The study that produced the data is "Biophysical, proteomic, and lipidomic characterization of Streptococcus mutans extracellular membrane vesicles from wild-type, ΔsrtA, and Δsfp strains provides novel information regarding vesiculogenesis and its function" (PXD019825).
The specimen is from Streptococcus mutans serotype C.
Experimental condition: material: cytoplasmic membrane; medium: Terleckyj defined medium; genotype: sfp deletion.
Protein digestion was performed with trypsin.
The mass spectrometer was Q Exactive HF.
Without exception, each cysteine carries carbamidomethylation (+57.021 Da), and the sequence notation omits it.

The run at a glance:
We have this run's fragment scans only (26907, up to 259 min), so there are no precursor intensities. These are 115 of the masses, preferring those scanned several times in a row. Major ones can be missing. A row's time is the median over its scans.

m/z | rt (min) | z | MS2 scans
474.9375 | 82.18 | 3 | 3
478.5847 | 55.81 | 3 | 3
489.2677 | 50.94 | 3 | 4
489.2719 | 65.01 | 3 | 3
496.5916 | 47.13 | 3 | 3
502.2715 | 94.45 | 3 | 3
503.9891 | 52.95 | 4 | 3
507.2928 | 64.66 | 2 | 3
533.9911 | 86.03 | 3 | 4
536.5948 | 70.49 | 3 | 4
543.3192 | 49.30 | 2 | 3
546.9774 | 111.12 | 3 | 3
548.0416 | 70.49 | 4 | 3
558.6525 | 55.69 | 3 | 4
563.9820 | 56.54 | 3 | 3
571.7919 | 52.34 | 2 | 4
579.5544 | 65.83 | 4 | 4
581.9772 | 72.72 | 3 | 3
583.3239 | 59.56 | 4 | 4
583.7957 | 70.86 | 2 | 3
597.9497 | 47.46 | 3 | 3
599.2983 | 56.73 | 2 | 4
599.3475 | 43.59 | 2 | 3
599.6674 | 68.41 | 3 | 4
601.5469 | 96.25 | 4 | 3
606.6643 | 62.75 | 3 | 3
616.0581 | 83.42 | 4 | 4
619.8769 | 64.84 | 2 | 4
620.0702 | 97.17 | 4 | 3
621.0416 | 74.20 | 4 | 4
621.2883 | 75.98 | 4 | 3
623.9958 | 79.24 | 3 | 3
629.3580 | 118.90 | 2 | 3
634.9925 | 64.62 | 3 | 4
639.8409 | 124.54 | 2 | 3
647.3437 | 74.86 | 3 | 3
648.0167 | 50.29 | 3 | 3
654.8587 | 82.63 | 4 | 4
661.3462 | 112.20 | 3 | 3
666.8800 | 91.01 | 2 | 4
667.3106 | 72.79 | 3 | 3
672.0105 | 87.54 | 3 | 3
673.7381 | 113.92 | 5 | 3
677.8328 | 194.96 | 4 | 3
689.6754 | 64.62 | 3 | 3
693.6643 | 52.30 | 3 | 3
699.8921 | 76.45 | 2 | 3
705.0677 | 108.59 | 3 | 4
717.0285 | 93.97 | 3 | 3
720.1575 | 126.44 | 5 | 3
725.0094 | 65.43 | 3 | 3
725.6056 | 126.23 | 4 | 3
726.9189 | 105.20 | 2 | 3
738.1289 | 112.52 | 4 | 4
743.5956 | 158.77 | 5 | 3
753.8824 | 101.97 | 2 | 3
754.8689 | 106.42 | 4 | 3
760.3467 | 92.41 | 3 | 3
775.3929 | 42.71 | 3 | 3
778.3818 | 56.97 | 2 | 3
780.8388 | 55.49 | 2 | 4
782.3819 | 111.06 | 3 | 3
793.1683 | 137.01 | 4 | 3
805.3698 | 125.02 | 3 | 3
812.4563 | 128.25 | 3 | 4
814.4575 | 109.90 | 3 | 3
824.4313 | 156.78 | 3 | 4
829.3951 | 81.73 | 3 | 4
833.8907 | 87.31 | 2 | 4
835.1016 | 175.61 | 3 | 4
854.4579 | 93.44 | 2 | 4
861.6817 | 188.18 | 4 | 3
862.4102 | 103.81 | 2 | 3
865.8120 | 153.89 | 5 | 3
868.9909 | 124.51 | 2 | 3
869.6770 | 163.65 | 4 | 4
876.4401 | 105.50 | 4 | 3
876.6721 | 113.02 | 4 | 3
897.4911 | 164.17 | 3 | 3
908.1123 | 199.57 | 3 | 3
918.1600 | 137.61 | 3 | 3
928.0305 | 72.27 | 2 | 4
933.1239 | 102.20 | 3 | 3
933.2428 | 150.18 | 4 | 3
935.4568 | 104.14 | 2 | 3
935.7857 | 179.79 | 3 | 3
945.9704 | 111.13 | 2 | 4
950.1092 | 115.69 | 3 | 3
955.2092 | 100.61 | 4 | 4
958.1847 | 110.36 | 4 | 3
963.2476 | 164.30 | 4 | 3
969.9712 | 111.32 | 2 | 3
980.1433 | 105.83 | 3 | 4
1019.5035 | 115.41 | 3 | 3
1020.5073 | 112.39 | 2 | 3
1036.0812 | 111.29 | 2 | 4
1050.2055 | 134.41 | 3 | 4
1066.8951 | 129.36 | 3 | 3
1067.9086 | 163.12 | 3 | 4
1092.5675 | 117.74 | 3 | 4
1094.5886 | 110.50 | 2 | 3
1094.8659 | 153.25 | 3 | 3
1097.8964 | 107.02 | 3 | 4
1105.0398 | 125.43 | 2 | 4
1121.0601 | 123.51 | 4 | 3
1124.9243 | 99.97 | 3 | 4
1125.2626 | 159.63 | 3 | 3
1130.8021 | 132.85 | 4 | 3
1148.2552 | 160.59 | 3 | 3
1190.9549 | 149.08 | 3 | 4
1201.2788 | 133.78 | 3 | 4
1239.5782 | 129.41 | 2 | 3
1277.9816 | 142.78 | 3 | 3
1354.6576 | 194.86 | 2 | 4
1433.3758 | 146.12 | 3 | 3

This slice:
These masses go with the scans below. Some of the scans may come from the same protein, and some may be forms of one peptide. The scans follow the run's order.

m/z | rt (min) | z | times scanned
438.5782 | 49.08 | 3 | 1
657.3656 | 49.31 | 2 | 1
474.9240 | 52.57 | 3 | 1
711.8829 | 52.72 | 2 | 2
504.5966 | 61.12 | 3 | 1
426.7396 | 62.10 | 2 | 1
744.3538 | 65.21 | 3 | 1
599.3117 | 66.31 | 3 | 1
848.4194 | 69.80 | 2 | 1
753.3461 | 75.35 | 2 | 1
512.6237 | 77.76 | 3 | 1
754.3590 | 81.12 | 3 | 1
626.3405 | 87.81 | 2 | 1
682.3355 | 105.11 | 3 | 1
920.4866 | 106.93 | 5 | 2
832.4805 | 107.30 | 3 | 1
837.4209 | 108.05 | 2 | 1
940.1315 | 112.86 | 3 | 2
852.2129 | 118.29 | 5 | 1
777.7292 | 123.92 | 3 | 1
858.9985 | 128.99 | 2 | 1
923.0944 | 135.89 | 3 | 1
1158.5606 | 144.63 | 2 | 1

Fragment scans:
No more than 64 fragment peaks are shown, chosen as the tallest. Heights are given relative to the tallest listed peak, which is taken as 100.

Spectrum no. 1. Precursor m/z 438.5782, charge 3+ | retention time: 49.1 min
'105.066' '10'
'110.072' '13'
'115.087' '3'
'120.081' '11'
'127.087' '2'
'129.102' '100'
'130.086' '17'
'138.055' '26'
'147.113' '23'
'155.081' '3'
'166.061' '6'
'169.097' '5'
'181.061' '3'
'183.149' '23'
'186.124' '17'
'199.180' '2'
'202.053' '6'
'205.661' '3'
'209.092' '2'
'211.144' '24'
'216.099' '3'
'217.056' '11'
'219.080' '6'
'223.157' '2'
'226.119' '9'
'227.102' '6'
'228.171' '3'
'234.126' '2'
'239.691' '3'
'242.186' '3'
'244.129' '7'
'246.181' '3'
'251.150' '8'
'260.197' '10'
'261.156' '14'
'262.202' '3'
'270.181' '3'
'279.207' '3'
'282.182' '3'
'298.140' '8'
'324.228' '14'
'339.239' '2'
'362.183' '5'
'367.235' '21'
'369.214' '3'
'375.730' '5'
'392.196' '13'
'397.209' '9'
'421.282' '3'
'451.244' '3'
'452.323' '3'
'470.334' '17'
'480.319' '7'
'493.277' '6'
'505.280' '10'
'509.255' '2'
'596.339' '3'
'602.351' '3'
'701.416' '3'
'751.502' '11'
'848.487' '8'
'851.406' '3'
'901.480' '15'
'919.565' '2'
Proposed peptide: SQIHFVENIVK
Estimated confidence: 99%
Source protein: a variant or close relative of RNA helicase (SMU_1388, Q8DTF9)
Ion assignments:
'105.066' '10' <none>
'110.072' '13' <immonium H>
'115.087' '3' <none>
'120.081' '11' <immonium F>
'127.087' '2' <none>
'129.102' '100' <y1-H2O>
'130.086' '17' <y1-NH3>
'138.055' '26' <none>
'147.113' '23' <y1>
'155.081' '3' <none>
'166.061' '6' <none>
'169.097' '5' <none>
'181.061' '3' <none>
'183.149' '23' <none>
'186.124' '17' <none>
'199.180' '2' <none>
'202.053' '6' <none>
'205.661' '3' <none>
'209.092' '2' <none>
'211.144' '24' <none>
'216.099' '3' <b2>
'217.056' '11' <none>
'219.080' '6' <none>
'223.157' '2' <none>
'226.119' '9' <none>
'227.102' '6' <none>
'228.171' '3' <y2-H2O>
'234.126' '2' <none>
'239.691' '3' <none>
'242.186' '3' <none>
'244.129' '7' <none>
'246.181' '3' <y2>
'251.150' '8' <none>
'260.197' '10' <none>
'261.156' '14' <none>
'262.202' '3' <none>
'270.181' '3' <none>
'279.207' '3' <none>
'282.182' '3' <none>
'298.140' '8' <none>
'324.228' '14' <none>
'339.239' '2' <none>
'362.183' '5' <none>
'367.235' '21' <none>
'369.214' '3' <none>
'375.730' '5' <none>
'392.196' '13' <none>
'397.209' '9' <none>
'421.282' '3' <none>
'451.244' '3' <none>
'452.323' '3' <none>
'470.334' '17' <none>
'480.319' '7' <none>
'493.277' '6' <y8(2+)>
'505.280' '10' <none>
'509.255' '2' <none>
'596.339' '3' <none>
'602.351' '3' <y5>
'701.416' '3' <y6>
'751.502' '11' <none>
'848.487' '8' <y7>
'851.406' '3' <none>
'901.480' '15' <none>
'919.565' '2' <none>

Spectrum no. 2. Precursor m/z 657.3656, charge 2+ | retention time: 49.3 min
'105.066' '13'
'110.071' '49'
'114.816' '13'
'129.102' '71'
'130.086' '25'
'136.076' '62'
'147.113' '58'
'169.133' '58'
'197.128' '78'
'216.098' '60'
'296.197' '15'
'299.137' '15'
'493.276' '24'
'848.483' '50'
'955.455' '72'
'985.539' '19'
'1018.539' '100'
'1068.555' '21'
Same neutral mass as scan 1, in a different charge state and at about the same time. Recurring here: scan 1's b2, y1, y7 and y8(2+).
Proposed peptide: SQIHFVENIVK
Estimated confidence: 99%
Source protein: a variant or close relative of RNA helicase (SMU_1388, Q8DTF9)
Ion assignments:
'105.066' '13' <none>
'110.071' '49' <immonium H>
'114.816' '13' <none>
'129.102' '71' <y1-H2O>
'130.086' '25' <y1-NH3>
'136.076' '62' <none>
'147.113' '58' <y1>
'169.133' '58' <none>
'197.128' '78' <none>
'216.098' '60' <b2>
'296.197' '15' <none>
'299.137' '15' <none>
'493.276' '24' <y8(2+)>
'848.483' '50' <y7>
'955.455' '72' <b8>
'985.539' '19' <y8>
'1018.539' '100' <none>
'1068.555' '21' <b9>

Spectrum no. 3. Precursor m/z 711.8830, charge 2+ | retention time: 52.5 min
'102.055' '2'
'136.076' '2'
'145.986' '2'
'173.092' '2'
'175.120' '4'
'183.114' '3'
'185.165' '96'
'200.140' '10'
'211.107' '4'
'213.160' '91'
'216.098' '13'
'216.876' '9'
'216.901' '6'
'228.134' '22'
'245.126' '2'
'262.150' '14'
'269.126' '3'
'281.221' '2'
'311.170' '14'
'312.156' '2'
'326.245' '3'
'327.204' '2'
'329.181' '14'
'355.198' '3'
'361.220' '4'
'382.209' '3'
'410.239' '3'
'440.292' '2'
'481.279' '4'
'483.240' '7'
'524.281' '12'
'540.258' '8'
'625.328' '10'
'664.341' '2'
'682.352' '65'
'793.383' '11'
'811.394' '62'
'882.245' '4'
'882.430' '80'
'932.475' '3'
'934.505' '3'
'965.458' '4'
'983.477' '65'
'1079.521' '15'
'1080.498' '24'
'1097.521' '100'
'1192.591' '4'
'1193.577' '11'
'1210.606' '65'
Proposed peptide: LVINTAEGTYVSR
Estimated confidence: 99%
Source protein: Elongation factor P (efp, Q8DSE7)
Ion assignments:
'102.055' '2' <immonium E>
'136.076' '2' <immonium Y>
'145.986' '2' <none>
'173.092' '2' <internal-TA>
'175.120' '4' <y1>
'183.114' '3' <none>
'185.165' '96' <a2>
'200.140' '10' <internal-IN-CO>
'211.107' '4' <none>
'213.160' '91' <b2>
'216.098' '13' <internal-NT>
'216.876' '9' <none>
'216.901' '6' <none>
'228.134' '22' <internal-IN>
'245.126' '2' <y2-NH3>
'262.150' '14' <y2>
'269.126' '3' <none>
'281.221' '2' <none>
'311.170' '14' <internal-INT-H2O>
'312.156' '2' <none>
'326.245' '3' <b3>
'327.204' '2' <internal-VIN>
'329.181' '14' <internal-INT>
'355.198' '3' <none>
'361.220' '4' <y3>
'382.209' '3' <none>
'410.239' '3' <none>
'440.292' '2' <b4>
'481.279' '4' <none>
'483.240' '7' <y9-H2O(2+)>
'524.281' '12' <y4>
'540.258' '8' <y10-H2O(2+)>
'625.328' '10' <y5>
'664.341' '2' <y6-H2O>
'682.352' '65' <y6>
'793.383' '11' <y7-H2O>
'811.394' '62' <y7>
'882.245' '4' <none>
'882.430' '80' <y8>
'932.475' '3' <none>
'934.505' '3' <none>
'965.458' '4' <y9-H2O>
'983.477' '65' <y9>
'1079.521' '15' <y10-H2O>
'1080.498' '24' <y10-NH3>
'1097.521' '100' <y10>
'1192.591' '4' <y11-H2O>
'1193.577' '11' <y11-NH3>
'1210.606' '65' <y11>

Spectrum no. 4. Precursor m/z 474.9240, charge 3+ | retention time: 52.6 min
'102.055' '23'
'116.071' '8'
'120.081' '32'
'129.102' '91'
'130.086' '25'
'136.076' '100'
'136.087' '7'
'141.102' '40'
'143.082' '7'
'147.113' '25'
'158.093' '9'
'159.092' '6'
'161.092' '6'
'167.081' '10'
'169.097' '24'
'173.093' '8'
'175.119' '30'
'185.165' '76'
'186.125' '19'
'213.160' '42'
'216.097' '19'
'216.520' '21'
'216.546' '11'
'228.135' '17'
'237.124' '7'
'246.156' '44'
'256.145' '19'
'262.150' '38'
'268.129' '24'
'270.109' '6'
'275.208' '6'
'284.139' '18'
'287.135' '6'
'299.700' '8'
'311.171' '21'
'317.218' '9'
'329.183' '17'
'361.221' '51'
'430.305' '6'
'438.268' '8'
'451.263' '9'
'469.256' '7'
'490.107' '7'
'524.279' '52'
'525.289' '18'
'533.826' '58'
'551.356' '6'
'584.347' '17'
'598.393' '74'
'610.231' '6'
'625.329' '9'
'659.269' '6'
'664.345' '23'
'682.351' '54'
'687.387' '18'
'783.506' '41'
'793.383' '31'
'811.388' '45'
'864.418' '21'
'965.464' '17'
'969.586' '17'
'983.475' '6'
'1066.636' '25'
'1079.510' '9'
Same neutral mass as scan 3, at another charge and at about the same time. Recurring here: that scan's y1, y2, y3, y4, y5, y6, y7 and y9.
Proposed peptide: LVINTAEGTYVSR
Estimated confidence: 99%
Source protein: Elongation factor P (efp, Q8DSE7)
Ion assignments:
'102.055' '23' <immonium E>
'116.071' '8' <none>
'120.081' '32' <none>
'129.102' '91' <none>
'130.086' '25' <none>
'136.076' '100' <immonium Y>
'136.087' '7' <none>
'141.102' '40' <none>
'143.082' '7' <none>
'147.113' '25' <none>
'158.093' '9' <y1-NH3>
'159.092' '6' <none>
'161.092' '6' <none>
'167.081' '10' <none>
'169.097' '24' <none>
'173.093' '8' <internal-TA>
'175.119' '30' <y1>
'185.165' '76' <a2>
'186.125' '19' <none>
'213.160' '42' <b2>
'216.097' '19' <internal-NT>
'216.520' '21' <none>
'216.546' '11' <none>
'228.135' '17' <internal-IN>
'237.124' '7' <none>
'246.156' '44' <none>
'256.145' '19' <none>
'262.150' '38' <y2>
'268.129' '24' <none>
'270.109' '6' <none>
'275.208' '6' <none>
'284.139' '18' <none>
'287.135' '6' <internal-NTA>
'299.700' '8' <none>
'311.171' '21' <internal-INT-H2O>
'317.218' '9' <none>
'329.183' '17' <internal-INT>
'361.221' '51' <y3>
'430.305' '6' <none>
'438.268' '8' <none>
'451.263' '9' <none>
'469.256' '7' <none>
'490.107' '7' <none>
'524.279' '52' <y4>
'525.289' '18' <none>
'533.826' '58' <none>
'551.356' '6' <none>
'584.347' '17' <none>
'598.393' '74' <none>
'610.231' '6' <none>
'625.329' '9' <y5>
'659.269' '6' <none>
'664.345' '23' <y6-H2O>
'682.351' '54' <y6>
'687.387' '18' <none>
'783.506' '41' <none>
'793.383' '31' <y7-H2O>
'811.388' '45' <y7>
'864.418' '21' <y8-H2O>
'965.464' '17' <y9-H2O>
'969.586' '17' <none>
'983.475' '6' <y9>
'1066.636' '25' <none>
'1079.510' '9' <y10-H2O>
Probable second peptide in the scan: APSTPWGKPALGLK (3+, m/z 474.94): 147.113 = y1 | 169.097 = b2 | 317.218 = y3 | 598.393 = y6 | 783.506 = y8 | 969.586 = y9 | 1066.636 = y10

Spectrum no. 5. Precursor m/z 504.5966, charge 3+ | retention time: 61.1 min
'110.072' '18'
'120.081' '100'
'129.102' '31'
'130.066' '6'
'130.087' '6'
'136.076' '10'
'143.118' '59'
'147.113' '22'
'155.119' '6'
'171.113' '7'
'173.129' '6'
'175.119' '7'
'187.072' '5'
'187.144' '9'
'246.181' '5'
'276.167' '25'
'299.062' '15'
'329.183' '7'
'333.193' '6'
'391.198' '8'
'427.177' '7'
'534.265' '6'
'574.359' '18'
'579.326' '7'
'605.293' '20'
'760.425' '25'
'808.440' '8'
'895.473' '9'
Proposed peptide: KEFEAFGETLNVK
Estimated confidence: 99%
Source protein: UPF0237 protein SMU_72 (SMU_72, Q8DWH8)
Ion assignments:
'110.072' '18' <none>
'120.081' '100' <immonium F>
'129.102' '31' <y1-H2O>
'130.066' '6' <none>
'130.087' '6' <y1-NH3>
'136.076' '10' <none>
'143.118' '59' <none>
'147.113' '22' <y1>
'155.119' '6' <none>
'171.113' '7' <none>
'173.129' '6' <none>
'175.119' '7' <none>
'187.072' '5' <internal-GE>
'187.144' '9' <none>
'246.181' '5' <y2>
'276.167' '25' <none>
'299.062' '15' <none>
'329.183' '7' <internal-TLN>
'333.193' '6' <none>
'391.198' '8' <none>
'427.177' '7' <none>
'534.265' '6' <b4>
'574.359' '18' <y5>
'579.326' '7' <none>
'605.293' '20' <b5>
'760.425' '25' <y7>
'808.440' '8' <none>
'895.473' '9' <none>

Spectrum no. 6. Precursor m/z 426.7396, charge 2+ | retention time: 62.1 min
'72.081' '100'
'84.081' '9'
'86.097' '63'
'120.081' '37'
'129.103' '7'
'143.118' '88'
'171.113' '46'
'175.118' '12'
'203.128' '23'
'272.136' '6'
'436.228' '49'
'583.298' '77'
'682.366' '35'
Proposed peptide: GLVFFNR
Estimated confidence: 99%
Source protein: RNA helicase (SMU_1388, Q8DTF9)
Ion assignments:
'72.081' '100' <immonium V>
'84.081' '9' <none>
'86.097' '63' <immonium L/I>
'120.081' '37' <immonium F>
'129.103' '7' <none>
'143.118' '88' <a2>
'171.113' '46' <b2>
'175.118' '12' <y1>
'203.128' '23' <none>
'272.136' '6' <y2-NH3>
'436.228' '49' <y3>
'583.298' '77' <y4>
'682.366' '35' <y5>

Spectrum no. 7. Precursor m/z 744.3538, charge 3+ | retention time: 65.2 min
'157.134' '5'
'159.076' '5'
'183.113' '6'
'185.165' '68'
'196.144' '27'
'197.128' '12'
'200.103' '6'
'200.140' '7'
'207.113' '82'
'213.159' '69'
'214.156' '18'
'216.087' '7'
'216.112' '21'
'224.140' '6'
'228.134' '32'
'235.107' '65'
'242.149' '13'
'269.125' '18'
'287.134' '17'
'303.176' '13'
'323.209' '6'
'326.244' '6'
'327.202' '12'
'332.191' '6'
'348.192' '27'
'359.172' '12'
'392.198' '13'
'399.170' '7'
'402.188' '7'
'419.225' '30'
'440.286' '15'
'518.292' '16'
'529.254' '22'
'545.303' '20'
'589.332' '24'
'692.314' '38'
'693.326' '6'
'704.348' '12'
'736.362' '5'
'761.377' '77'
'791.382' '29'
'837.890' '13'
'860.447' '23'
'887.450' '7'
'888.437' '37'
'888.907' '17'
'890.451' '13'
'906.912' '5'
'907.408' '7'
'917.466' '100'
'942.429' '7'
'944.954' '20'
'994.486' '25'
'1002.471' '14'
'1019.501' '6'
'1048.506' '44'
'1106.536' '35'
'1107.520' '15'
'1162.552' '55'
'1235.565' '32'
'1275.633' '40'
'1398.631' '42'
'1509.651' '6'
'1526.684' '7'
Proposed peptide: AYLAGASAQYESEVVYHNMK
Estimated confidence: 99%
Source protein: Fe-S cluster assembly protein SufB (sufB, A0AAX1K1K6)
Ion assignments:
'157.134' '5' <none>
'159.076' '5' <none>
'183.113' '6' <none>
'185.165' '68' <none>
'196.144' '27' <none>
'197.128' '12' <none>
'200.103' '6' <internal-AGA>
'200.140' '7' <none>
'207.113' '82' <a2>
'213.159' '69' <none>
'214.156' '18' <none>
'216.087' '7' <none>
'216.112' '21' <none>
'224.140' '6' <none>
'228.134' '32' <none>
'235.107' '65' <b2>
'242.149' '13' <internal-LAG>
'269.125' '18' <internal-SAQ-H2O>
'287.134' '17' <internal-SAQ>
'303.176' '13' <none>
'323.209' '6' <none>
'326.244' '6' <none>
'327.202' '12' <none>
'332.191' '6' <none>
'348.192' '27' <b3>
'359.172' '12' <none>
'392.198' '13' <y3>
'399.170' '7' <none>
'402.188' '7' <none>
'419.225' '30' <b4>
'440.286' '15' <none>
'518.292' '16' <none>
'529.254' '22' <y4>
'545.303' '20' <none>
'589.332' '24' <none>
'692.314' '38' <y5>
'693.326' '6' <none>
'704.348' '12' <none>
'736.362' '5' <none>
'761.377' '77' <none>
'791.382' '29' <y6>
'837.890' '13' <none>
'860.447' '23' <none>
'887.450' '7' <none>
'888.437' '37' <none>
'888.907' '17' <none>
'890.451' '13' <y7>
'906.912' '5' <y16(2+)>
'907.408' '7' <y16(2+)+i>
'917.466' '100' <none>
'942.429' '7' <y17(2+)>
'944.954' '20' <none>
'994.486' '25' <none>
'1002.471' '14' <y8-NH3>
'1019.501' '6' <y8>
'1048.506' '44' <none>
'1106.536' '35' <y9>
'1107.520' '15' <b11-H2O>
'1162.552' '55' <none>
'1235.565' '32' <y10>
'1275.633' '40' <none>
'1398.631' '42' <y11>
'1509.651' '6' <y12-NH3>
'1526.684' '7' <y12>
Probable second peptide in the scan: IVLNMGVGDAVSNAK (2+, m/z 744.40): 213.159 = b2 | 326.244 = b3 | 332.191 = y3 | 440.286 = b4 | 518.292 = y5 | 589.332 = y6 | 761.377 = y8 | 860.447 = y9 | 917.466 = y10 | 1048.506 = y11 | 1162.552 = y12 | 1275.633 = y13

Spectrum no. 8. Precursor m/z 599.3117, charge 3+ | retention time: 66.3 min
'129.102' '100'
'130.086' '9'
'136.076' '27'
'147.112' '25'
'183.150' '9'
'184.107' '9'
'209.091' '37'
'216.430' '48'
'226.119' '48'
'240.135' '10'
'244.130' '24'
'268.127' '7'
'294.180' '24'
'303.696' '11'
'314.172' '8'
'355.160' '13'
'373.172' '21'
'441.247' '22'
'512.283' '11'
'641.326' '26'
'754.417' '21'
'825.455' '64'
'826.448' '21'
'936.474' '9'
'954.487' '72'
Proposed peptide: none found

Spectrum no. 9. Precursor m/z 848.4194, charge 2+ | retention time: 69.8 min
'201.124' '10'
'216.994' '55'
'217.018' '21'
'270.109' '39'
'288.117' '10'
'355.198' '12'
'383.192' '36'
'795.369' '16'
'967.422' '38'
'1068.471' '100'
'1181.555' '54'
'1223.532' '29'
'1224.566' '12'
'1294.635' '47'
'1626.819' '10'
Proposed peptide: EASILITGDNFGAGSSR picked at isotope +1
Estimated confidence: 90%
Source protein: 3-isopropylmalate dehydratase small subunit (leuD, Q8DTG5)
Ion assignments:
'201.124' '10' <internal-SI>
'216.994' '55' <none>
'217.018' '21' <none>
'270.109' '39' <b3-H2O>
'288.117' '10' <b3>
'355.198' '12' <none>
'383.192' '36' <b4-H2O>
'795.369' '16' <y8>
'967.422' '38' <y10>
'1068.471' '100' <y11>
'1181.555' '54' <y12>
'1223.532' '29' <none>
'1224.566' '12' <none>
'1294.635' '47' <y13>
'1626.819' '10' <none>

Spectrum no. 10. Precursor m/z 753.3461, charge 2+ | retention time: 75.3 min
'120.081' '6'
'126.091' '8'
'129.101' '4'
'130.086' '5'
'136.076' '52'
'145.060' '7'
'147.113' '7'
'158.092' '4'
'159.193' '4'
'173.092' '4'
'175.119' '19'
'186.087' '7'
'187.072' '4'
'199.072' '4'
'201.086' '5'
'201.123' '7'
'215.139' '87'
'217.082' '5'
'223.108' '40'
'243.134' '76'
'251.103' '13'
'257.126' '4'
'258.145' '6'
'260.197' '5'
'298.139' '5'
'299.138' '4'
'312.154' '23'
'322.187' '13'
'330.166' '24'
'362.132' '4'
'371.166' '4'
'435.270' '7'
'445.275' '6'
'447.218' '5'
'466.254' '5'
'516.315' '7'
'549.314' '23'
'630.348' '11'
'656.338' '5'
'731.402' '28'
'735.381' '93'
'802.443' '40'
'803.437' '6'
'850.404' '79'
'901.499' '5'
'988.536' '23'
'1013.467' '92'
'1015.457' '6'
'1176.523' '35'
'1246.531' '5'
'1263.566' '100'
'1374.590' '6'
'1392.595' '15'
Proposed peptide: IESYYDGENLFR
Estimated confidence: 99%
Source protein: Alpha-acetolactate decarboxylase (budA, A0AAX1K3A6)
Ion assignments:
'120.081' '6' <immonium F>
'126.091' '8' <none>
'129.101' '4' <none>
'130.086' '5' <none>
'136.076' '52' <immonium Y>
'145.060' '7' <none>
'147.113' '7' <none>
'158.092' '4' <y1-NH3>
'159.193' '4' <none>
'173.092' '4' <none>
'175.119' '19' <y1>
'186.087' '7' <none>
'187.072' '4' <internal-GE>
'199.072' '4' <internal-ES-H2O>
'201.086' '5' <none>
'201.123' '7' <none>
'215.139' '87' <a2>
'217.082' '5' <internal-ES>
'223.108' '40' <internal-SY-CO>
'243.134' '76' <b2>
'251.103' '13' <internal-SY>
'257.126' '4' <none>
'258.145' '6' <none>
'260.197' '5' <none>
'298.139' '5' <none>
'299.138' '4' <none>
'312.154' '23' <b3-H2O>
'322.187' '13' <y2>
'330.166' '24' <b3>
'362.132' '4' <none>
'371.166' '4' <none>
'435.270' '7' <y3>
'445.275' '6' <none>
'447.218' '5' <none>
'466.254' '5' <none>
'516.315' '7' <none>
'549.314' '23' <y4>
'630.348' '11' <none>
'656.338' '5' <none>
'731.402' '28' <none>
'735.381' '93' <y6>
'802.443' '40' <none>
'803.437' '6' <none>
'850.404' '79' <y7>
'901.499' '5' <none>
'988.536' '23' <none>
'1013.467' '92' <y8>
'1015.457' '6' <none>
'1176.523' '35' <y9>
'1246.531' '5' <y10-NH3>
'1263.566' '100' <y10>
'1374.590' '6' <y11-H2O>
'1392.595' '15' <y11>

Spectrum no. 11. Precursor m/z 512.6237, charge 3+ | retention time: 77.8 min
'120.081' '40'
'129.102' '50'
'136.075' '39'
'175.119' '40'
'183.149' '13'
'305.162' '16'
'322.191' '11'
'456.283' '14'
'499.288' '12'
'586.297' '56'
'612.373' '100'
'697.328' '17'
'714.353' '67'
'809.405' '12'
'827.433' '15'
Proposed peptide: GVKVDIPLQTYFR
Estimated confidence: 99%
Source protein: Fe-S cluster assembly protein SufB (sufB, A0AAX1K1K6)
Ion assignments:
'120.081' '40' <immonium F>
'129.102' '50' <a2>
'136.075' '39' <immonium Y>
'175.119' '40' <y1>
'183.149' '13' <none>
'305.162' '16' <y2-NH3>
'322.191' '11' <y2>
'456.283' '14' <internal-KVDI>
'499.288' '12' <b5>
'586.297' '56' <y4>
'612.373' '100' <b6>
'697.328' '17' <y5-NH3>
'714.353' '67' <y5>
'809.405' '12' <none>
'827.433' '15' <y6>

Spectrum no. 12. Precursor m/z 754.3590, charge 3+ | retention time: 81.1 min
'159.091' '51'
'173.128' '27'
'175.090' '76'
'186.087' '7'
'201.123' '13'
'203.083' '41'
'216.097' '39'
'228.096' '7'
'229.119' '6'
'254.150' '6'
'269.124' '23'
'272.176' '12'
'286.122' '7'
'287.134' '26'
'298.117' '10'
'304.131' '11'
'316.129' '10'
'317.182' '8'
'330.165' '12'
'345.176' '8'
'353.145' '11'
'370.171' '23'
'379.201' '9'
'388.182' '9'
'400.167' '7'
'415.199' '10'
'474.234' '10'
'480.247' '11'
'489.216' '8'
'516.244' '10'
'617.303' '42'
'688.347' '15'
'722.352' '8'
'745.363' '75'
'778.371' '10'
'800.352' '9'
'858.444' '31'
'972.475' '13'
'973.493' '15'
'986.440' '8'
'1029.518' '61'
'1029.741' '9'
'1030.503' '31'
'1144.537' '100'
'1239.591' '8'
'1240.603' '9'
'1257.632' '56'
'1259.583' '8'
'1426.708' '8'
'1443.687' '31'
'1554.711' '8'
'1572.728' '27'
Proposed peptide: AMTNATVEWIDGNLGAHTTMK
Estimated confidence: 99%
Source protein: Fe-S cluster assembly protein SufB (sufB, A0AAX1K1K6)
Ion assignments:
'159.091' '51' <immonium W>
'173.128' '27' <internal-TV-CO>
'175.090' '76' <a2>
'186.087' '7' <internal-NA>
'201.123' '13' <internal-TV>
'203.083' '41' <b2>
'216.097' '39' <internal-TN>
'228.096' '7' <none>
'229.119' '6' <internal-VE>
'254.150' '6' <none>
'269.124' '23' <internal-TNA-H2O>
'272.176' '12' <none>
'286.122' '7' <b3-H2O>
'287.134' '26' <internal-TNA>
'298.117' '10' <internal-EW-H2O>
'304.131' '11' <b3>
'316.129' '10' <internal-EW>
'317.182' '8' <none>
'330.165' '12' <internal-TVE>
'345.176' '8' <none>
'353.145' '11' <none>
'370.171' '23' <none>
'379.201' '9' <y3>
'388.182' '9' <internal-TNAT>
'400.167' '7' <b4-H2O>
'415.199' '10' <internal-VEW>
'474.234' '10' <none>
'480.247' '11' <y4>
'489.216' '8' <b5>
'516.244' '10' <internal-TVEW>
'617.303' '42' <y5>
'688.347' '15' <y6>
'722.352' '8' <y13(2+)>
'745.363' '75' <y7>
'778.371' '10' <y14-NH3(2+)>
'800.352' '9' <b8-H2O>
'858.444' '31' <y8>
'972.475' '13' <y9>
'973.493' '15' <none>
'986.440' '8' <b9-H2O>
'1029.518' '61' <y10>
'1029.741' '9' <none>
'1030.503' '31' <none>
'1144.537' '100' <y11>
'1239.591' '8' <y12-H2O>
'1240.603' '9' <y12-NH3>
'1257.632' '56' <y12>
'1259.583' '8' <none>
'1426.708' '8' <none>
'1443.687' '31' <y13>
'1554.711' '8' <y14-H2O>
'1572.728' '27' <y14>

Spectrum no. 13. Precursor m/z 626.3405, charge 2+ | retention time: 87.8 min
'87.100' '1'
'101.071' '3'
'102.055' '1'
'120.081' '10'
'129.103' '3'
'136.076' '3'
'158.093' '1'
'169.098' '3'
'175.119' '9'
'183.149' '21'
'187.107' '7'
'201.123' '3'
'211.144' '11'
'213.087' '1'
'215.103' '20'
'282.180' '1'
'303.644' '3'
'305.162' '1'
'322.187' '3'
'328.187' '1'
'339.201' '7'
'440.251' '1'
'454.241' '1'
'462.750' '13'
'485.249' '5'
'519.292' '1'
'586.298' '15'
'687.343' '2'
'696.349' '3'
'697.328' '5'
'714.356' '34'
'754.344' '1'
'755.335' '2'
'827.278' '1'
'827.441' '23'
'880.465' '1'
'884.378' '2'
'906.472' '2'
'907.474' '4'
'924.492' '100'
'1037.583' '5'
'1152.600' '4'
Relative to scan 11, this peptide measures about 284.18 Da lighter. Shared peaks include that scan's y1, y2, y4, y5 and y6. Moved by the same mass: that scan's b5 to 215.103 (b2 here), b6 to 328.187 (b3 here).
Proposed peptide: VDIPLQTYFR
Estimated confidence: 99%
Source protein: Fe-S cluster assembly protein SufB (sufB, A0AAX1K1K6)
Ion assignments:
'87.100' '1' <none>
'101.071' '3' <immonium Q>
'102.055' '1' <none>
'120.081' '10' <immonium F>
'129.103' '3' <none>
'136.076' '3' <immonium Y>
'158.093' '1' <y1-NH3>
'169.098' '3' <none>
'175.119' '9' <y1>
'183.149' '21' <internal-IP-CO>
'187.107' '7' <a2>
'201.123' '3' <none>
'211.144' '11' <internal-IP>
'213.087' '1' <none>
'215.103' '20' <b2>
'282.180' '1' <none>
'303.644' '3' <none>
'305.162' '1' <y2-NH3>
'322.187' '3' <y2>
'328.187' '1' <b3>
'339.201' '7' <internal-PLQ>
'440.251' '1' <internal-PLQT>
'454.241' '1' <y7-NH3(2+)>
'462.750' '13' <y7(2+)>
'485.249' '5' <y3>
'519.292' '1' <y8(2+)>
'586.298' '15' <y4>
'687.343' '2' <none>
'696.349' '3' <y5-H2O>
'697.328' '5' <y5-NH3>
'714.356' '34' <y5>
'754.344' '1' <none>
'755.335' '2' <none>
'827.278' '1' <none>
'827.441' '23' <y6>
'880.465' '1' <none>
'884.378' '2' <none>
'906.472' '2' <none>
'907.474' '4' <y7-NH3>
'924.492' '100' <y7>
'1037.583' '5' <y8>
'1152.600' '4' <y9>

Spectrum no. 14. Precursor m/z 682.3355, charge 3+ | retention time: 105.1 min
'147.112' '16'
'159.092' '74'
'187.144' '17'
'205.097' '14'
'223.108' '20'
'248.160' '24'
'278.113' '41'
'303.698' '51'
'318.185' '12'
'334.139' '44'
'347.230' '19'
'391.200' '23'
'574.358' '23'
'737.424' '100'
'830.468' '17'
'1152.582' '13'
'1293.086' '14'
Proposed peptide: YSTIQNWSDNVYNLVTK
Estimated confidence: 90%
Source protein: Fe-S cluster assembly protein SufB (sufB, A0AAX1K1K6)
Ion assignments:
'147.112' '16' <y1>
'159.092' '74' <immonium W>
'187.144' '17' <none>
'205.097' '14' <none>
'223.108' '20' <a2>
'248.160' '24' <y2>
'278.113' '41' <internal-YN>
'303.698' '51' <none>
'318.185' '12' <none>
'334.139' '44' <b3-H2O>
'347.230' '19' <y3>
'391.200' '23' <internal-YNL>
'574.358' '23' <y5>
'737.424' '100' <y6>
'830.468' '17' <none>
'1152.582' '13' <y10>
'1293.086' '14' <none>

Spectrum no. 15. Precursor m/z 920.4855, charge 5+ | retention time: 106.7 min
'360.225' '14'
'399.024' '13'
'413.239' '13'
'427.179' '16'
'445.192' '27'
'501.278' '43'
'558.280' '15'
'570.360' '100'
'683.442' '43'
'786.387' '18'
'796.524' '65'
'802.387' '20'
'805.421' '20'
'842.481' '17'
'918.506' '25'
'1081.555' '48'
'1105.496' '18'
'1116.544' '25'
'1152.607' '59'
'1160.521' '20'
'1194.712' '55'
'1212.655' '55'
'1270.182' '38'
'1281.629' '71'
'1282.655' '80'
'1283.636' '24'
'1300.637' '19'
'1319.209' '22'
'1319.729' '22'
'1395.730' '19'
Proposed peptide: unassigned

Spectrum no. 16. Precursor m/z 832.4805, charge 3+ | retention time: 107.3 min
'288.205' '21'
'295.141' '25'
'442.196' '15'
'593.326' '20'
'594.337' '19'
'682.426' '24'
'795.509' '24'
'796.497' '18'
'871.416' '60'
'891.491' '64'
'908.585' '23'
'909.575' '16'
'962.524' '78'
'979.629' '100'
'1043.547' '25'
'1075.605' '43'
Proposed peptide: KAQQLLILAPNTELAGQIFEVAK
Estimated confidence: 90%
Source protein: RNA helicase (SMU_1388, Q8DTF9)
Ion assignments:
'288.205' '21' <none>
'295.141' '25' <none>
'442.196' '15' <none>
'593.326' '20' <y5>
'594.337' '19' <none>
'682.426' '24' <b6>
'795.509' '24' <b7>
'796.497' '18' <none>
'871.416' '60' <none>
'891.491' '64' <y8>
'908.585' '23' <b8>
'909.575' '16' <none>
'962.524' '78' <y9>
'979.629' '100' <b9>
'1043.547' '25' <none>
'1075.605' '43' <y10>

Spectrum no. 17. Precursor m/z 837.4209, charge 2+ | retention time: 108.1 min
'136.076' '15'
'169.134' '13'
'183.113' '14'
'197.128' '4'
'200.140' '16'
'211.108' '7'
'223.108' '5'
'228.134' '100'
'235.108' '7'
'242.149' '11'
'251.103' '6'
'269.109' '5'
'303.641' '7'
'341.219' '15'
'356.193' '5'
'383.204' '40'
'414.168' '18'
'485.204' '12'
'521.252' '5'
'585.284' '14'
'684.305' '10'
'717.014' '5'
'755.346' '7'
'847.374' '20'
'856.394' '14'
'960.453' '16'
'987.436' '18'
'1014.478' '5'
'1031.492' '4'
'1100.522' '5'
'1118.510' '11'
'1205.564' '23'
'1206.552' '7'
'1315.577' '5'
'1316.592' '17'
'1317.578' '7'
Proposed peptide: INIQSSAIFDAMHNL
Estimated confidence: 99%
Source protein: UPF0237 protein SMU_72 (SMU_72, Q8DWH8)
Ion assignments:
'136.076' '15' <none>
'169.134' '13' <none>
'183.113' '14' <none>
'197.128' '4' <none>
'200.140' '16' <a2>
'211.108' '7' <b2-NH3>
'223.108' '5' <none>
'228.134' '100' <b2>
'235.108' '7' <none>
'242.149' '11' <internal-IQ>
'251.103' '6' <none>
'269.109' '5' <internal-MH>
'303.641' '7' <none>
'341.219' '15' <b3>
'356.193' '5' <internal-NIQ>
'383.204' '40' <y3>
'414.168' '18' <none>
'485.204' '12' <none>
'521.252' '5' <none>
'585.284' '14' <y5>
'684.305' '10' <none>
'717.014' '5' <none>
'755.346' '7' <none>
'847.374' '20' <y7>
'856.394' '14' <none>
'960.453' '16' <y8>
'987.436' '18' <none>
'1014.478' '5' <y9-NH3>
'1031.492' '4' <y9>
'1100.522' '5' <y10-H2O>
'1118.510' '11' <y10>
'1205.564' '23' <y11>
'1206.552' '7' <none>
'1315.577' '5' <none>
'1316.592' '17' <y12-NH3>
'1317.578' '7' <none>

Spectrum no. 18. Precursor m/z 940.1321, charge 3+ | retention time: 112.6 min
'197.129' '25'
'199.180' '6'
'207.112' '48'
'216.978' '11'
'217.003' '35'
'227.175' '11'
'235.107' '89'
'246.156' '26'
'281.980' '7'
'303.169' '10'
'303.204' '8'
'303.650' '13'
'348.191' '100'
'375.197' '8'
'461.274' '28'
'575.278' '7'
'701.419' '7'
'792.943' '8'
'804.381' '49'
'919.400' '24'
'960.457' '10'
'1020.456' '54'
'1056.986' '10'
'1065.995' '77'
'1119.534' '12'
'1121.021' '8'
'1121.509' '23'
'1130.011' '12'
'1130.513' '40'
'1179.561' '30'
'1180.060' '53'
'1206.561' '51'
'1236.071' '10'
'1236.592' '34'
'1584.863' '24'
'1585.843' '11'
Proposed peptide: no reliable match

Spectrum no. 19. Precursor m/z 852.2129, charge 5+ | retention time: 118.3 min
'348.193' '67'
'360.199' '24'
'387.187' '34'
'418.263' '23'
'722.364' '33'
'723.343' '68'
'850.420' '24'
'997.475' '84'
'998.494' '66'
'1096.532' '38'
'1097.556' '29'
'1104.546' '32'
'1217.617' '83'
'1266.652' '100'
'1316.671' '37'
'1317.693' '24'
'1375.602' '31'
Proposed peptide: AYLAGASAQYESEVVYHNMKEEYDKLGIVFTDTDSALK picked at isotope +1
Estimated confidence: 45%
Could also be: AYLAGASAQYESEVVYHN[Deamidated]MKEEYDKLGIVFTDTDSALK 10%
The extra dalton could be deamidation or an isotope peak.
Source protein: Fe-S cluster assembly protein SufB (sufB, A0AAX1K1K6), if the peptide is right
Ion assignments (best match):
'348.193' '67' <b3>
'360.199' '24' <none>
'387.187' '34' <internal-KEE>
'418.263' '23' <y4>
'722.364' '33' <none>
'723.343' '68' <none>
'850.420' '24' <y8>
'997.475' '84' <y9>
'998.494' '66' <none>
'1096.532' '38' <y10>
'1097.556' '29' <none>
'1104.546' '32' <none>
'1217.617' '83' <none>
'1266.652' '100' <y12>
'1316.671' '37' <none>
'1317.693' '24' <none>
'1375.602' '31' <none>

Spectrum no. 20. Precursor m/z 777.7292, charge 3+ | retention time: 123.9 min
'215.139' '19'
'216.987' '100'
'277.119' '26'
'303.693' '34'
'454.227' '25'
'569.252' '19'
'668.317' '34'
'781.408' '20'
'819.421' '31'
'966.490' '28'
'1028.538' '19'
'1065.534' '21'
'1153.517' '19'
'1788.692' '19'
Proposed peptide: KVDTDFLFVLDEQLVDYGSK
Estimated confidence: 90%
Source protein: DNA replication and repair protein RecF (recF, Q8DRR3)
Ion assignments:
'215.139' '19' <none>
'216.987' '100' <none>
'277.119' '26' <none>
'303.693' '34' <none>
'454.227' '25' <y4>
'569.252' '19' <y5>
'668.317' '34' <y6>
'781.408' '20' <y7>
'819.421' '31' <b7>
'966.490' '28' <b8>
'1028.538' '19' <none>
'1065.534' '21' <none>
'1153.517' '19' <y10>
'1788.692' '19' <none>

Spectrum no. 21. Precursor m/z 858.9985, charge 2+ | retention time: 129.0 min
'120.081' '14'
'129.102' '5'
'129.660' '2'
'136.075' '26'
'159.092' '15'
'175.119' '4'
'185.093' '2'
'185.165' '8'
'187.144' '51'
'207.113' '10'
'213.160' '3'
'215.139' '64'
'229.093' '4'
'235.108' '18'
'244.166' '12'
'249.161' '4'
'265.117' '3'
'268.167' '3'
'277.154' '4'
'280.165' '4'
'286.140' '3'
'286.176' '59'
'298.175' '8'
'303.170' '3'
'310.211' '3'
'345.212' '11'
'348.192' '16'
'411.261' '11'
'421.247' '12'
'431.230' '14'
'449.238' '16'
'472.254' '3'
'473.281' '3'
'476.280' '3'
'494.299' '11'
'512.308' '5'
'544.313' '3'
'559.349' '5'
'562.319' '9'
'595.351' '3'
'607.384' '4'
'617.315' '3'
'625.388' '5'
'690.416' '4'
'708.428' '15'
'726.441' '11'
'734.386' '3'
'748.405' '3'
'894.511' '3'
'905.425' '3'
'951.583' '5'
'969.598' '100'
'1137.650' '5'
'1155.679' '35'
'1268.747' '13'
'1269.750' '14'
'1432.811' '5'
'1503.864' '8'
Proposed peptide: TLAYLWPSLLTLTPK
Estimated confidence: 99%
Source protein: RNA helicase (SMU_1388, Q8DTF9)
Ion assignments:
'120.081' '14' <none>
'129.102' '5' <y1-H2O>
'129.660' '2' <none>
'136.075' '26' <immonium Y>
'159.092' '15' <immonium W>
'175.119' '4' <none>
'185.093' '2' <internal-PS>
'185.165' '8' <none>
'187.144' '51' <a2>
'207.113' '10' <internal-AY-CO>
'213.160' '3' <none>
'215.139' '64' <b2>
'229.093' '4' <none>
'235.108' '18' <internal-AY>
'244.166' '12' <y2>
'249.161' '4' <internal-YL-CO>
'265.117' '3' <none>
'268.167' '3' <b3-H2O>
'277.154' '4' <internal-YL>
'280.165' '4' <internal-PSL-H2O>
'286.140' '3' <none>
'286.176' '59' <b3>
'298.175' '8' <internal-PSL>
'303.170' '3' <none>
'310.211' '3' <none>
'345.212' '11' <y3>
'348.192' '16' <internal-LAY>
'411.261' '11' <internal-PSLL>
'421.247' '12' <a4>
'431.230' '14' <b4-H2O>
'449.238' '16' <b4>
'472.254' '3' <none>
'473.281' '3' <none>
'476.280' '3' <none>
'494.299' '11' <none>
'512.308' '5' <internal-PSLLT>
'544.313' '3' <b5-H2O>
'559.349' '5' <y5>
'562.319' '9' <b5>
'595.351' '3' <none>
'607.384' '4' <none>
'617.315' '3' <none>
'625.388' '5' <internal-PSLLTL>
'690.416' '4' <none>
'708.428' '15' <none>
'726.441' '11' <none>
'734.386' '3' <none>
'748.405' '3' <b6>
'894.511' '3' <none>
'905.425' '3' <none>
'951.583' '5' <y9-H2O>
'969.598' '100' <y9>
'1137.650' '5' <y10-H2O>
'1155.679' '35' <y10>
'1268.747' '13' <y11>
'1269.750' '14' <y11+i>
'1432.811' '5' <none>
'1503.864' '8' <none>

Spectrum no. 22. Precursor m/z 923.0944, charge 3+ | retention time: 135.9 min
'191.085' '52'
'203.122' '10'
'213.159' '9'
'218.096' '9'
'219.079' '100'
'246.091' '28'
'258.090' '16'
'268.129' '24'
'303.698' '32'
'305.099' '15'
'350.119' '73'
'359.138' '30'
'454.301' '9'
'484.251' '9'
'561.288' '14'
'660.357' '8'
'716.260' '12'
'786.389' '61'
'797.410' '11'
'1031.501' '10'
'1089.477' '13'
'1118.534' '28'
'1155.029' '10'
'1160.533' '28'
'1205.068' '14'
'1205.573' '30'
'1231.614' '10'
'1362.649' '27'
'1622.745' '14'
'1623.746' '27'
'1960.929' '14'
Proposed peptide: SMMVPCTPAGIMEMLSAYHVDLEGK
Estimated confidence: 90%
Source protein: Bifunctional protein FolD (folD, Q8DVC1)
Ion assignments:
'191.085' '52' <a2>
'203.122' '10' <none>
'213.159' '9' <none>
'218.096' '9' <none>
'219.079' '100' <b2>
'246.091' '28' <none>
'258.090' '16' <internal-PC>
'268.129' '24' <none>
'303.698' '32' <none>
'305.099' '15' <none>
'350.119' '73' <b3>
'359.138' '30' <internal-PCT>
'454.301' '9' <none>
'484.251' '9' <none>
'561.288' '14' <y5>
'660.357' '8' <y6>
'716.260' '12' <none>
'786.389' '61' <none>
'797.410' '11' <y7>
'1031.501' '10' <y9>
'1089.477' '13' <none>
'1118.534' '28' <y10>
'1155.029' '10' <none>
'1160.533' '28' <none>
'1205.068' '14' <none>
'1205.573' '30' <none>
'1231.614' '10' <y11>
'1362.649' '27' <y12>
'1622.745' '14' <y14>
'1623.746' '27' <y14+i>
'1960.929' '14' <y18>

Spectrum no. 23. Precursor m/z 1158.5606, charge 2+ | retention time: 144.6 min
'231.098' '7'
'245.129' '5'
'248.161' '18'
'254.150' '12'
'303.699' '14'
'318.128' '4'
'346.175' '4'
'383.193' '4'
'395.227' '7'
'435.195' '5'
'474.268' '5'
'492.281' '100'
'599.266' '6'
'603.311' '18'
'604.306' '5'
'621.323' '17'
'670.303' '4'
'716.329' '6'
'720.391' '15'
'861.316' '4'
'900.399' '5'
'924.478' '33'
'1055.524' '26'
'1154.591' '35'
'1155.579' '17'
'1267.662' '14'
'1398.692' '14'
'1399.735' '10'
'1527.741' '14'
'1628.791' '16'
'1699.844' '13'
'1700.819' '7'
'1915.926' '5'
Proposed peptide: GLTESEATEMIVMGFVEPFTK
Estimated confidence: 99%
Source protein: Fe-S cluster assembly protein SufB (sufB, A0AAX1K1K6)
Ion assignments:
'231.098' '7' <internal-TE>
'245.129' '5' <internal-PF>
'248.161' '18' <y2>
'254.150' '12' <b3-H2O>
'303.699' '14' <none>
'318.128' '4' <internal-TES>
'346.175' '4' <internal-PFT>
'383.193' '4' <b4-H2O>
'395.227' '7' <y3>
'435.195' '5' <none>
'474.268' '5' <y4-H2O>
'492.281' '100' <y4>
'599.266' '6' <b6-H2O>
'603.311' '18' <y5-H2O>
'604.306' '5' <y5-NH3>
'621.323' '17' <y5>
'670.303' '4' <b7-H2O>
'716.329' '6' <none>
'720.391' '15' <y6>
'861.316' '4' <none>
'900.399' '5' <b9-H2O>
'924.478' '33' <y8>
'1055.524' '26' <y9>
'1154.591' '35' <y10>
'1155.579' '17' <none>
'1267.662' '14' <y11>
'1398.692' '14' <y12>
'1399.735' '10' <none>
'1527.741' '14' <y13>
'1628.791' '16' <y14>
'1699.844' '13' <y15>
'1700.819' '7' <none>
'1915.926' '5' <y17>

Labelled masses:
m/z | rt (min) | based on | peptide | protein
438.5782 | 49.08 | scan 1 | SQIHFVENIVK | a variant or close relative of RNA helicase (Q8DTF9)
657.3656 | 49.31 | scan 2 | SQIHFVENIVK | a variant or close relative of RNA helicase (Q8DTF9)
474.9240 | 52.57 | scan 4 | LVINTAEGTYVSR | efp
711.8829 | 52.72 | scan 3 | LVINTAEGTYVSR | efp
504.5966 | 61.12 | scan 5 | KEFEAFGETLNVK | SMU_72
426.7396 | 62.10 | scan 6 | GLVFFNR | RNA helicase (Q8DTF9)
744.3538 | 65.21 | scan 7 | AYLAGASAQYESEVVYHNMK | sufB
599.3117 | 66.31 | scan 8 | no label | -
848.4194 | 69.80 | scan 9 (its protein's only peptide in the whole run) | EASILITGDNFGAGSSR picked at isotope +1 | leuD (rests on one peptide)
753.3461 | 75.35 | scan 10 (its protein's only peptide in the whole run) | IESYYDGENLFR | budA (rests on one peptide)
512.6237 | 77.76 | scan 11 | GVKVDIPLQTYFR | sufB
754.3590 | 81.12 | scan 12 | AMTNATVEWIDGNLGAHTTMK | sufB
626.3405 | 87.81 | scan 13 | VDIPLQTYFR | sufB
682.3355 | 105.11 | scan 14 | YSTIQNWSDNVYNLVTK | sufB
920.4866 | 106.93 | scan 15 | no label | -
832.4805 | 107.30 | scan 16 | KAQQLLILAPNTELAGQIFEVAK | RNA helicase (Q8DTF9)
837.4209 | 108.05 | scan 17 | INIQSSAIFDAMHNL | SMU_72
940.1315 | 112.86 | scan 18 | no label | -
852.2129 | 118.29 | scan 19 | AYLAGASAQYESEVVYHNMKEEYDKLGIVFTDTDSALK picked at isotope +1 (only a guess) | sufB, if the peptide is right
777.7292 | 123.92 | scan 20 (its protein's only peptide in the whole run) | KVDTDFLFVLDEQLVDYGSK | recF (rests on one peptide)
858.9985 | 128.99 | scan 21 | TLAYLWPSLLTLTPK | RNA helicase (Q8DTF9)
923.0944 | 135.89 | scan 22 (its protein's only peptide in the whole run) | SMMVPCTPAGIMEMLSAYHVDLEGK | folD (rests on one peptide)
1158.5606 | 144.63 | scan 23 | GLTESEATEMIVMGFVEPFTK | sufB

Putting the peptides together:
- Scans 1, 2, 6, 16 and 21: 4 peptides of RNA helicase (SMU_1388, Q8DTF9) or of its close relatives.
- Scans 5 and 17: 2 peptides of UPF0237 protein SMU_72 (SMU_72, Q8DWH8). These scans cover residues 61-88 of its 88 residues.
- Scans 7, 11, 12, 13, 14 and 23: 6 peptides of Fe-S cluster assembly protein SufB (sufB, A0AAX1K1K6). These scans cover residues 120-139, 197-209, 264-280, 284-304 and 428-448 of its 471 residues. Scan 19 may belong here too.